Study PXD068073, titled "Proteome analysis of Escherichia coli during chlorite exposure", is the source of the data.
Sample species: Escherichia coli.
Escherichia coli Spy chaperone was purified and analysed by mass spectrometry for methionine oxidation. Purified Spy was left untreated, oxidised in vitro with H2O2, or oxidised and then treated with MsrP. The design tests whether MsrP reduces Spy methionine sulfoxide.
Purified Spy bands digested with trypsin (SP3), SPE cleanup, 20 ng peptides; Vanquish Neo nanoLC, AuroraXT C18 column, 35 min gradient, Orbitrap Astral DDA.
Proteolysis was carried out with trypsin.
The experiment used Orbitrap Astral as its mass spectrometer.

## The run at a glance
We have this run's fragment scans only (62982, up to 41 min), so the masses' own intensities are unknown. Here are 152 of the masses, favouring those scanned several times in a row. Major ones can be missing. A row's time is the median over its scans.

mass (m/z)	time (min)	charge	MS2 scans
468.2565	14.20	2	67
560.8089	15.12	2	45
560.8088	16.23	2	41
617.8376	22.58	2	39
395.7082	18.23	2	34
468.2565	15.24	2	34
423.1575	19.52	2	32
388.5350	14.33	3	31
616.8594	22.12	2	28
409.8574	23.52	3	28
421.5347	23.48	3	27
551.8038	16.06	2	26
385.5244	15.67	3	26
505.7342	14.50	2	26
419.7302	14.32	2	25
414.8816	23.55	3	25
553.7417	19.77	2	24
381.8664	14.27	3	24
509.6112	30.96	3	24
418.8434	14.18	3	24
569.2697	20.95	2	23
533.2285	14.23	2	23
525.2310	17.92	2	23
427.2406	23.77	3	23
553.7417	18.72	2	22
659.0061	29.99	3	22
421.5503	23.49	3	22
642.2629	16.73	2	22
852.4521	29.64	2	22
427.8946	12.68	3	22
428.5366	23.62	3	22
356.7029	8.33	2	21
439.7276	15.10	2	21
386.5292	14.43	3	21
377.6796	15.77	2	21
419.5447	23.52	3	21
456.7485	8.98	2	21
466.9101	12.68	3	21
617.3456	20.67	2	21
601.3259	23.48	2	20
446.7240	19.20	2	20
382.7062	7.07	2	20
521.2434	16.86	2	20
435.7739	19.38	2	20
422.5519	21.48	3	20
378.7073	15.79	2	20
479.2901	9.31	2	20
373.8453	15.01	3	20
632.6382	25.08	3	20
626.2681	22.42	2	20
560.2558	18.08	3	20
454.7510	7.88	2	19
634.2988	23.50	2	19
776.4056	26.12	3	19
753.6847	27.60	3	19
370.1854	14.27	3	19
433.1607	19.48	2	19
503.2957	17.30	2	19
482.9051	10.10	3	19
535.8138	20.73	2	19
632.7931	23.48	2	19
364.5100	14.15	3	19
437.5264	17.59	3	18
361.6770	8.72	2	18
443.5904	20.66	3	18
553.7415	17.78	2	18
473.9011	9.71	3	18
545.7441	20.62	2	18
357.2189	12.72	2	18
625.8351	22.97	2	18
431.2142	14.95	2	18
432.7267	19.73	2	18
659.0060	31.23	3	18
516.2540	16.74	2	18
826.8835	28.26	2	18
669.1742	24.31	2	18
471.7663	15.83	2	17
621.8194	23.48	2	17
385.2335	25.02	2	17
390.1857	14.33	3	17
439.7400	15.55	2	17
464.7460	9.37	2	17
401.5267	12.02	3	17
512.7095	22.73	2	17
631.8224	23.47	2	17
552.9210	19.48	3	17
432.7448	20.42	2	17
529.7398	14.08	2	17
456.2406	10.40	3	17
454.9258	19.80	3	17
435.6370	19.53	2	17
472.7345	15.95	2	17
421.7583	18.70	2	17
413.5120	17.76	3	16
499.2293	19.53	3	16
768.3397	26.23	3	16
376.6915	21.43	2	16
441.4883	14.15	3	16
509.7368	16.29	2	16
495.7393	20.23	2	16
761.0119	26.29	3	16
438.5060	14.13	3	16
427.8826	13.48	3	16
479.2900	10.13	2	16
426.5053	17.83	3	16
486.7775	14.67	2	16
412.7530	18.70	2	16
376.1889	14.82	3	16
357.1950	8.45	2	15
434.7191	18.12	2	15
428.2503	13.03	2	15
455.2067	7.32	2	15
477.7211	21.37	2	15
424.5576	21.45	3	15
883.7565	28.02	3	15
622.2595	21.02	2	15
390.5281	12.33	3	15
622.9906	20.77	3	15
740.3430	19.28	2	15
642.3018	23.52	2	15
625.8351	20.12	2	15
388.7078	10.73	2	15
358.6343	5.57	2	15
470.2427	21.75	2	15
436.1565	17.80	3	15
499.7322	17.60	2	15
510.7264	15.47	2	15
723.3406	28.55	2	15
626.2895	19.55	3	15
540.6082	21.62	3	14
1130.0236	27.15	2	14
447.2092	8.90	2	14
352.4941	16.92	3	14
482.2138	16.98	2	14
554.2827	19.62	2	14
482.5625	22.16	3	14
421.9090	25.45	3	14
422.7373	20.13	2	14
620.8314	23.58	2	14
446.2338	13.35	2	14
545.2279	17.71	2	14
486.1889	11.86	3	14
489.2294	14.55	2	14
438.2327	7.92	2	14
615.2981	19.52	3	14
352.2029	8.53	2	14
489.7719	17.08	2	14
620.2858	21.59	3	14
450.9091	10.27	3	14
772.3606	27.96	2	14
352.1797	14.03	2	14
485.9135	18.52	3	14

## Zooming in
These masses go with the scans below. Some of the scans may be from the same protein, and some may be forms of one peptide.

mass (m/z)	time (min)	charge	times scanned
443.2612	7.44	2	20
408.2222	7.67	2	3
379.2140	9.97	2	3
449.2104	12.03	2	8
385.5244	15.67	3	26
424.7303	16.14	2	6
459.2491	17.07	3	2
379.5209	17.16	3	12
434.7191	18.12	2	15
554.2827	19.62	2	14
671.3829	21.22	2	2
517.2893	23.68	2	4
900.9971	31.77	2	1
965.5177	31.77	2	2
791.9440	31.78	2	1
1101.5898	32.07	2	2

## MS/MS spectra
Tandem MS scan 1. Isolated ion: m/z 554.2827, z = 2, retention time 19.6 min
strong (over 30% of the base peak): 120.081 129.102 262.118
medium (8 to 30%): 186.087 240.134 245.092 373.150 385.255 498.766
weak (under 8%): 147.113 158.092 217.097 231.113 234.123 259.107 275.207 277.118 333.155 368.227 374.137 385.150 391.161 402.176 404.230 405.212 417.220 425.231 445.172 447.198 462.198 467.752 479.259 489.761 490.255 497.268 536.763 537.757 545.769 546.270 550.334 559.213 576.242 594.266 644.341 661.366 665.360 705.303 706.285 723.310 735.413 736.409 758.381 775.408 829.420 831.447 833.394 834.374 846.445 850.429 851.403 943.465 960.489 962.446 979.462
Peptide: KQFNANFE[-18.0106]K
Chance of being right: 0.70
Also possible: none in contention
Source protein: Periplasmic chaperone Spy (spy, P77754), if the peptide is right
Peak labels:
* 120.081 = immonium F
* 129.102 = y1-H2O
* 147.113 = y1
* 240.134 = b2-NH3
* 333.155 = internal-FNA
* 373.150 = internal-NFE[-18.0106]
* 404.230 = b3
* 405.212 = y3
* 447.198 = internal-FNAN
* 545.769 = p-NH3++
* 546.270 = p-NH3++ isotope
* 833.394 = b7-NH3
* 834.374 = y7-NH3
* 850.429 = b7
* 851.403 = y7
* 962.446 = y8-NH3
* 979.462 = y8

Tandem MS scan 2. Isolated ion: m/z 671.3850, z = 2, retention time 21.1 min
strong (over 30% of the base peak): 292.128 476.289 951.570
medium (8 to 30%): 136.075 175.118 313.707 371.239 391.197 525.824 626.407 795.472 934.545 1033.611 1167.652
Peptide: YQVPVEVRPVR
Chance of being right: 0.99
Also possible: none in contention
Source protein: Small ribosomal subunit protein uS7 (rpsG, P66607)
Peak labels:
* 136.075 = immonium Y
* 175.118 = y1
* 292.128 = b2
* 313.707 = y5++
* 371.239 = y3
* 391.197 = b3
* 476.289 = y8++
* 525.824 = y9++
* 626.407 = y5
* 934.545 = y8-NH3
* 951.570 = y8
* 1033.611 = y9-NH3
* 1167.652 = b10

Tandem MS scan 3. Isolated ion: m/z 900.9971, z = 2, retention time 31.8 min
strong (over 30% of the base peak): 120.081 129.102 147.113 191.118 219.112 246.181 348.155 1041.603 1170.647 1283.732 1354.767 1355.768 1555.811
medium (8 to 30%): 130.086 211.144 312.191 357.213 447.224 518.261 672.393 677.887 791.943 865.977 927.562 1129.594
Peptide: AFEVALENVRPTVEVK
Chance of being right: 0.99
Also possible: none in contention
Source protein: Small ribosomal subunit protein uS7 (rpsG, P66607)
Peak labels:
* 120.081 = immonium F
* 129.102 = y1-H2O
* 130.086 = y1-NH3
* 147.113 = y1
* 191.118 = a2
* 219.112 = b2
* 246.181 = y2
* 348.155 = b3
* 357.213 = y3-H2O
* 447.224 = b4
* 518.261 = b5
* 672.393 = y6
* 677.887 = y12++
* 791.943 = y14++
* 927.562 = y8
* 1041.603 = y9
* 1129.594 = b10
* 1170.647 = y10
* 1283.732 = y11
* 1354.767 = y12
* 1355.768 = y12 isotope
* 1555.811 = b14

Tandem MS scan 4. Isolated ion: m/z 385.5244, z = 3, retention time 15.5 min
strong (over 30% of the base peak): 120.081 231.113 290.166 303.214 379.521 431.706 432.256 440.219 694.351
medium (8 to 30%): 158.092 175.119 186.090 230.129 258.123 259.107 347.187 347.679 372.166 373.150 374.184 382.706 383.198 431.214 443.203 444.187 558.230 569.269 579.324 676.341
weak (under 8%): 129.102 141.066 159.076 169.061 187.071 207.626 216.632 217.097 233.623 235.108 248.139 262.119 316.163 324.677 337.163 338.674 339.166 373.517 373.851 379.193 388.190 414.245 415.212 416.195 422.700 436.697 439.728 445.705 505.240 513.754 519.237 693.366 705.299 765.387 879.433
Peptide: QFNAN[+0.9840]FEKR
Chance of being right: 0.99
Also possible: none in contention
Source protein: Periplasmic chaperone Spy (spy, P77754)
Peak labels:
* 120.081 = immonium F
* 158.092 = y1-NH3
* 159.076 = internal-AN[+0.9840]-CO
* 175.119 = y1
* 187.071 = internal-AN[+0.9840]
* 207.626 = y3-H2O++
* 216.632 = y3++
* 248.139 = a2
* 258.123 = b2-H2O
* 259.107 = b2-NH3
* 262.119 = internal-FN
* 290.166 = y4++
* 303.214 = y2
* 338.674 = y5-H2O++
* 339.166 = y5-NH3++
* 347.679 = y5++
* 372.166 = b3-H2O
* 373.150 = b3-NH3
* 379.521 = p-H2O+++
* 383.198 = y6++
* 414.245 = y3-H2O
* 431.214 = y7-H2O++
* 431.706 = y7-NH3++
* 432.256 = y3
* 440.219 = y7++
* 443.203 = b4-H2O
* 444.187 = b4-NH3
* 505.240 = y8-NH3++
* 513.754 = y8++
* 558.230 = b5-H2O
* 579.324 = y4
* 676.341 = y5-H2O
* 694.351 = y5
* 705.299 = b6-H2O
* 765.387 = y6
* 879.433 = y7

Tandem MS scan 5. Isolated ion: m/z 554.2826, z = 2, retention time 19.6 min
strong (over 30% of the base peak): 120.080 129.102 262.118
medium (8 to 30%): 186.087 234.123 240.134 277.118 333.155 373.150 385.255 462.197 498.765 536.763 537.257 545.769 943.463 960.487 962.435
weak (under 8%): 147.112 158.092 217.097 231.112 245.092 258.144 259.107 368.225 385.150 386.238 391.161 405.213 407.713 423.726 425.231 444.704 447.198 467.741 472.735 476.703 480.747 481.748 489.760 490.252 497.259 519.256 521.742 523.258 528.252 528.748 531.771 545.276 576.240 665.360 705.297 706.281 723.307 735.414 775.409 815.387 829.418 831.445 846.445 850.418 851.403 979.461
Peptide: KQFNANFE[-18.0106]K
Chance of being right: 0.75
Also possible: none in contention
Source protein: Periplasmic chaperone Spy (spy, P77754), if the peptide is right
Peak labels:
* 120.080 = immonium F
* 129.102 = y1-H2O
* 147.112 = y1
* 240.134 = b2-NH3
* 258.144 = y2
* 333.155 = internal-FNA
* 373.150 = internal-NFE[-18.0106]
* 405.213 = y3
* 447.198 = internal-FNAN
* 519.256 = y4
* 545.276 = p-H2O++
* 545.769 = p-NH3++
* 850.418 = b7
* 851.403 = y7
* 962.435 = y8-NH3
* 979.461 = y8

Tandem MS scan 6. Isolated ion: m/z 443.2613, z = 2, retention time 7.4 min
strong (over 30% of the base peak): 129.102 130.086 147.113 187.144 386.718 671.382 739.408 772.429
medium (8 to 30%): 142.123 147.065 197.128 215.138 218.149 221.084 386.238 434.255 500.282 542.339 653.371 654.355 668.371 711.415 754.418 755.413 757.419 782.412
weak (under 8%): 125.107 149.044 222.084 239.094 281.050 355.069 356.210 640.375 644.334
Peptide: LTERPAAK
Chance of being right: 0.99
Also possible: none in contention
Source protein: Periplasmic chaperone Spy (spy, P77754)
Peak labels:
* 129.102 = y1-H2O
* 130.086 = y1-NH3
* 147.113 = y1
* 187.144 = a2
* 197.128 = b2-H2O
* 215.138 = b2
* 218.149 = y2
* 386.238 = y4
* 386.718 = y7++
* 434.255 = p-H2O++
* 500.282 = b4
* 542.339 = y5
* 640.375 = a6
* 653.371 = y6-H2O
* 654.355 = y6-NH3
* 668.371 = b6
* 671.382 = y6
* 711.415 = a7
* 739.408 = b7
* 754.418 = y7-H2O
* 772.429 = y7

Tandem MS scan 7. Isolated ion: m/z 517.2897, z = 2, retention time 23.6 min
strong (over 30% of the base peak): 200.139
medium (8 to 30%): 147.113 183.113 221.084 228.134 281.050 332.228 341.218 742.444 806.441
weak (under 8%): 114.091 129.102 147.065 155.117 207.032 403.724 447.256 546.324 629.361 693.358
Peptide: NILM[+15.9949]VDGKK
Chance of being right: 0.99
Also possible: none in contention
Source protein: Small ribosomal subunit protein uS7 (rpsG, P66607)
Peak labels:
* 129.102 = y1-H2O
* 147.113 = y1
* 200.139 = a2
* 228.134 = b2
* 332.228 = y3
* 341.218 = b3
* 403.724 = y7++
* 447.256 = y4
* 546.324 = y5
* 629.361 = y6-CH4SO
* 693.358 = y6
* 742.444 = y7-CH4SO
* 806.441 = y7

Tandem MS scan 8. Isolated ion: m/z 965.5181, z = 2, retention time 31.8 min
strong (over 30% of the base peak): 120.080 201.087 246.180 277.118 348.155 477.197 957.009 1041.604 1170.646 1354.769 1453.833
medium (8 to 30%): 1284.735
Relative to scan 3, the neutral mass is about 129.04 Da heavier. Shared peaks include scan 3's y2, y9, y10 and y12. Moved by the same mass: scan 3's b2 to 348.155 (b3 here), b3 to 477.197 (b4 here).
Peptide: EAFEVALENVRPTVEVK
Chance of being right: 0.90
Also possible: none in contention
Source protein: Small ribosomal subunit protein uS7 (rpsG, P66607)
Peak labels:
* 120.080 = immonium F
* 201.087 = b2
* 246.180 = y2
* 277.118 = internal-FE
* 348.155 = b3
* 477.197 = b4
* 957.009 = p-NH3++
* 1041.604 = y9
* 1170.646 = y10
* 1354.769 = y12
* 1453.833 = y13

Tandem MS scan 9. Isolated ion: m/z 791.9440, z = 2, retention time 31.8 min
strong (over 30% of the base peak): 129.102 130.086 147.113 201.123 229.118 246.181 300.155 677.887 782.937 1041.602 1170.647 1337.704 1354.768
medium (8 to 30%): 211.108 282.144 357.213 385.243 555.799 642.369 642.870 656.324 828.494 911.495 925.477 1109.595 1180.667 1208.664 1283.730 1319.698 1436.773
Against scan 3, the neutral mass is about 218.11 Da lighter. Shared peaks include scan 3's y1, y2, y9, y10, y11, y12 and y12++. Moved by the same mass: that scan's b4 to 229.118 (b2 here), b5 to 300.155 (b3 here), b10 to 911.495 (b8 here), b14 to 1337.704 (b12 here).
Peptide: EVALENVRPTVEVK
Chance of being right: 0.99
Also possible: none in contention
Source protein: Small ribosomal subunit protein uS7 (rpsG, P66607)
Peak labels:
* 129.102 = y1-H2O
* 130.086 = y1-NH3
* 147.113 = y1
* 201.123 = a2
* 211.108 = b2-H2O
* 229.118 = b2
* 246.181 = y2
* 282.144 = b3-H2O
* 300.155 = b3
* 357.213 = y3-H2O
* 642.369 = y11++
* 642.870 = y11++ isotope
* 656.324 = b6
* 677.887 = y12++
* 782.937 = p-H2O++
* 828.494 = y7
* 911.495 = b8
* 1041.602 = y9
* 1109.595 = b10
* 1170.647 = y10
* 1180.667 = a11
* 1208.664 = b11
* 1283.730 = y11
* 1319.698 = b12-H2O
* 1337.704 = b12
* 1354.768 = y12
* 1436.773 = b13

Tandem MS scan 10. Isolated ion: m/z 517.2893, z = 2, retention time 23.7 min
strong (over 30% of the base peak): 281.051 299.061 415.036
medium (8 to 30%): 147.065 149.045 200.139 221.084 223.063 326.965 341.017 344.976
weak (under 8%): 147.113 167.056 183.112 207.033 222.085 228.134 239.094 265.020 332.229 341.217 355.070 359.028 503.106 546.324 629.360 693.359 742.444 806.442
Same precursor as scan 7 and at about the same time. The peaks in common include that scan's b2, b3, y1, y3, y5, y6 and y7.
Peptide: NILM[+15.9949]VDGKK
Chance of being right: 0.90
Also possible: none in contention
Source protein: Small ribosomal subunit protein uS7 (rpsG, P66607)
Peak labels:
* 147.113 = y1
* 200.139 = a2
* 228.134 = b2
* 332.229 = y3
* 341.217 = b3
* 546.324 = y5
* 629.360 = y6-CH4SO
* 693.359 = y6
* 742.444 = y7-CH4SO
* 806.442 = y7

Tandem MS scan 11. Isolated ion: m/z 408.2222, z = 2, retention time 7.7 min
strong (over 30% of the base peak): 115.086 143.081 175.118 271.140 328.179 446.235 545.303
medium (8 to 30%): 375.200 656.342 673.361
Peptide: AAQVAAER
Chance of being right: 0.99
Also possible: none in contention
Source protein: Small ribosomal subunit protein uS11 (rpsK, P0A7S1)
Peak labels:
* 115.086 = a2
* 143.081 = b2
* 175.118 = y1
* 271.140 = b3
* 328.179 = y6-H2O++
* 375.200 = y3
* 446.235 = y4
* 545.303 = y5
* 656.342 = y6-NH3
* 673.361 = y6

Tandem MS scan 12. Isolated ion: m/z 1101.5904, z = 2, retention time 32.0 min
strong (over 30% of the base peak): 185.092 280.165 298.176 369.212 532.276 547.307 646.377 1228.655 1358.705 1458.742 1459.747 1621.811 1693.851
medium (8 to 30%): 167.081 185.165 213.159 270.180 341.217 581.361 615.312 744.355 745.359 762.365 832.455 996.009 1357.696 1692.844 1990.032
Peptide: VIPSIAYTEPEVAWVGLTEK
Chance of being right: 0.90
Also possible: none in contention
Source protein: Dihydrolipoyl dehydrogenase (lpdA, P0A9P2)
Peak labels:
* 167.081 = internal-PS-H2O
* 185.092 = internal-PS
* 185.165 = a2
* 213.159 = b2
* 270.180 = internal-VGL
* 280.165 = internal-IPS-H2O
* 298.176 = internal-IPS
* 369.212 = internal-PSIA
* 532.276 = internal-PSIAY
* 547.307 = y5
* 581.361 = b6
* 646.377 = y6
* 832.455 = y7
* 1228.655 = y11
* 1357.696 = y12
* 1458.742 = y13
* 1459.747 = y13 isotope
* 1621.811 = y14
* 1692.844 = y15

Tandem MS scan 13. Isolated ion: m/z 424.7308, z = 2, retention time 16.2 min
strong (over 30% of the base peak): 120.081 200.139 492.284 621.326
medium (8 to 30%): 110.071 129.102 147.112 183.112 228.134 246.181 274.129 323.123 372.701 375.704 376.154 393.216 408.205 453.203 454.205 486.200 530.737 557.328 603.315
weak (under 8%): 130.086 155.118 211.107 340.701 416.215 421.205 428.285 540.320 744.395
Peptide: NLEVM[+15.9949]VK
Chance of being right: 0.99
Also possible: none in contention
Source protein: Small ribosomal subunit protein uS11 (rpsK, P0A7S1)
Peak labels:
* 129.102 = y1-H2O
* 130.086 = y1-NH3
* 147.112 = y1
* 200.139 = a2
* 211.107 = b2-NH3
* 228.134 = b2
* 246.181 = y2
* 376.154 = internal-EVM[+15.9949]
* 393.216 = y3
* 416.215 = p-NH3++
* 428.285 = y4-CH4SO
* 492.284 = y4
* 557.328 = y5-CH4SO
* 603.315 = y5-H2O
* 621.326 = y5

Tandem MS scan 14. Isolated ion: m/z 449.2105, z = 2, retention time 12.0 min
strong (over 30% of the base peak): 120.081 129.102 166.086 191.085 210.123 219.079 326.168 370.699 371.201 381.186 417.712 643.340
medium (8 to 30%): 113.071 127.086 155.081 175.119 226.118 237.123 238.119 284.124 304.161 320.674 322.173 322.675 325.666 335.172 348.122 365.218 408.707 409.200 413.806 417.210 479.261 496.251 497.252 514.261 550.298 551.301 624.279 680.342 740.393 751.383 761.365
Peptide: M[+15.9949]AEANKAF
Chance of being right: 0.99
Also possible: none in contention
Source protein: Small ribosomal subunit protein uS7 (rpsG, P66607)
Peak labels:
* 120.081 = immonium F
* 155.081 = b2-CH4SO
* 166.086 = y1
* 191.085 = a2
* 219.079 = b2
* 237.123 = y2
* 284.124 = b3-CH4SO
* 348.122 = b3
* 365.218 = y3
* 417.210 = p-CH4SO++
* 479.261 = y4
* 550.298 = y5

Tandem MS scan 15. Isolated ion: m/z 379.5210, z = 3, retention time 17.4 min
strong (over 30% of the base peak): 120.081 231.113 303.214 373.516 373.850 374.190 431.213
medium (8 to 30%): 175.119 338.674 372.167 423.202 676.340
Compared with scan 4, the neutral mass is about 18.01 Da lighter. Recurring here: that scan's y1 and y2. Moved by the same mass, divided by the ion's charge: scan 4's y5 to 676.340, y5++ to 338.674, y6++ to 374.190, y7++ to 431.213.
Peptide: QFNAN[-17.0265]FEKR
Chance of being right: 0.70
Also possible: none in contention
Source protein: Periplasmic chaperone Spy (spy, P77754), if the peptide is right
Peak labels:
* 120.081 = immonium F
* 175.119 = y1
* 303.214 = y2
* 338.674 = y5++
* 372.167 = b3-H2O
* 373.516 = p-H2O+++
* 373.850 = p-H2O+++ isotope
* 374.190 = y6++
* 431.213 = y7++
* 676.340 = y5

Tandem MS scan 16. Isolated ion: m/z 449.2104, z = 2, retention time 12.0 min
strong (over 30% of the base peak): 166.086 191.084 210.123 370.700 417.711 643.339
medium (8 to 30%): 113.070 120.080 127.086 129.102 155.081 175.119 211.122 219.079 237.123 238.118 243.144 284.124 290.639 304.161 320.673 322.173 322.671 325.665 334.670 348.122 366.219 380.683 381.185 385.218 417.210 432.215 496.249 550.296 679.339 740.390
The same precursor as scan 14 and at about the same time. The peaks in common include that scan's b2, b3, y1, y2 and y5.
Peptide: M[+15.9949]AEANKAF
Chance of being right: 0.98
Also possible: none in contention
Source protein: Small ribosomal subunit protein uS7 (rpsG, P66607)
Peak labels:
* 120.080 = immonium F
* 155.081 = b2-CH4SO
* 166.086 = y1
* 191.084 = a2
* 219.079 = b2
* 237.123 = y2
* 284.124 = b3-CH4SO
* 348.122 = b3
* 385.218 = internal-ANKA
* 417.210 = p-CH4SO++
* 550.296 = y5
* 679.339 = y6

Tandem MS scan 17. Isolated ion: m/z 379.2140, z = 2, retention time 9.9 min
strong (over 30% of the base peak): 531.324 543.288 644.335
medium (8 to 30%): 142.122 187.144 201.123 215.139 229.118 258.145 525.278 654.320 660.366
Compared with scan 6, this peptide measures about 128.09 Da lighter. Shared peaks include scan 6's b2. Shifted by that mass: that scan's y4 to 258.145 (y3 here), y6 to 543.288 (y5 here), y7 to 644.335 (y6 here).
Peptide: LTERPAA
Chance of being right: 0.95
Also possible: none in contention
Source protein: Periplasmic chaperone Spy (spy, P77754)
Peak labels:
* 187.144 = a2
* 215.139 = b2
* 258.145 = y3
* 525.278 = y5-H2O
* 543.288 = y5
* 644.335 = y6

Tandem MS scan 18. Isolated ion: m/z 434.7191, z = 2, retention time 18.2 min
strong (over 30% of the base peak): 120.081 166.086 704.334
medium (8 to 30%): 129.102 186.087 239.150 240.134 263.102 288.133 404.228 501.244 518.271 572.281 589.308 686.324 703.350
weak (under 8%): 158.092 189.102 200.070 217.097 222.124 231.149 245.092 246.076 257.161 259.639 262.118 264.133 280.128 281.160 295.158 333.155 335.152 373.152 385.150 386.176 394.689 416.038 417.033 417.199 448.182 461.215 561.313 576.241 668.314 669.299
Peptide: KQFNANF
Chance of being right: 0.98
Also possible: none in contention
Source protein: Periplasmic chaperone Spy (spy, P77754)
Peak labels:
* 120.081 = immonium F
* 158.092 = internal-NA-CO
* 166.086 = y1
* 186.087 = internal-NA
* 239.150 = b2-H2O
* 240.134 = b2-NH3
* 257.161 = b2
* 259.639 = b4++
* 262.118 = y2-H2O
* 263.102 = y2-NH3
* 280.128 = y2
* 295.158 = b5++
* 333.155 = y3-H2O
* 404.228 = b3
* 448.182 = y4-NH3
* 461.215 = internal-QFNA
* 501.244 = b4-NH3
* 518.271 = b4
* 561.313 = a5
* 572.281 = b5-NH3
* 589.308 = b5
* 686.324 = b6-NH3
* 703.350 = b6

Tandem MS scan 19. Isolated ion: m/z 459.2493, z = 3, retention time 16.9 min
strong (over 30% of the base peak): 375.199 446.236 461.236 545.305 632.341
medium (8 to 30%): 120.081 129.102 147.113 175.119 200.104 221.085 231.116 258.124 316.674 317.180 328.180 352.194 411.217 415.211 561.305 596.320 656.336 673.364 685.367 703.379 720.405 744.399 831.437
Relative to scan 11, the neutral mass is about 560.30 Da heavier. Recurring here: scan 11's y1, y3, y4, y5 and y6. Shifted by that mass: scan 11's b2 to 703.379 (b7 here), b3 to 831.437 (b8 here).
Peptide: KSTPFAAQVAAER
Chance of being right: 0.99
Also possible: none in contention
Source protein: Small ribosomal subunit protein uS11 (rpsK, P0A7S1)
Peak labels:
* 120.081 = immonium F
* 175.119 = y1
* 200.104 = internal-AQ
* 316.674 = b6++
* 317.180 = b3
* 328.180 = y6-H2O++
* 352.194 = b7++
* 375.199 = y3
* 446.236 = y4
* 545.305 = y5
* 561.305 = b5
* 632.341 = b6
* 656.336 = y6-NH3
* 673.364 = y6
* 685.367 = b7-H2O
* 703.379 = b7
* 744.399 = y7
* 831.437 = b8

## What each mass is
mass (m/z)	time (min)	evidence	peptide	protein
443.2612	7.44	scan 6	LTERPAAK	spy
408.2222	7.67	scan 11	AAQVAAER	rpsK
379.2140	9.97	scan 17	LTERPAA	spy
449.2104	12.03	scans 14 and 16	M[+15.9949]AEANKAF	rpsG
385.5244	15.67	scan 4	QFNAN[+0.9840]FEKR	spy
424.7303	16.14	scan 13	NLEVM[+15.9949]VK	rpsK
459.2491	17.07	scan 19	KSTPFAAQVAAER	rpsK
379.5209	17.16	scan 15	QFNAN[-17.0265]FEKR (uncertain)	spy, if the peptide is right
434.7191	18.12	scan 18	KQFNANF	spy
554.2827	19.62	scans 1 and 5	KQFNANFE[-18.0106]K (uncertain)	spy, if the peptide is right
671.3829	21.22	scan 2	YQVPVEVRPVR	rpsG
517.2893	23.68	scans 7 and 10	NILM[+15.9949]VDGKK	rpsG
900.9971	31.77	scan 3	AFEVALENVRPTVEVK	rpsG
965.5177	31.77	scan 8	EAFEVALENVRPTVEVK	rpsG
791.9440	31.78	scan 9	EVALENVRPTVEVK	rpsG
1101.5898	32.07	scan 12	VIPSIAYTEPEVAWVGLTEK	lpdA

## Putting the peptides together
- Scans 2, 3, 7, 8, 9, 10, 14 and 16: 6 peptides of Small ribosomal subunit protein uS7 (rpsG, P66607). These scans cover residues 28-36, 60-76, 85-95 and 144-151 of its 156 residues.
- Scans 4, 6, 17 and 18: 4 peptides of Periplasmic chaperone Spy (spy, P77754). These scans cover residues 136-153 of its 161 residues. Scans 1, 5 and 15 may belong here too.
- Scans 11, 13 and 19: 3 peptides of Small ribosomal subunit protein uS11 (rpsK, P0A7S1). These scans cover residues 57-69 and 81-87 of its 129 residues.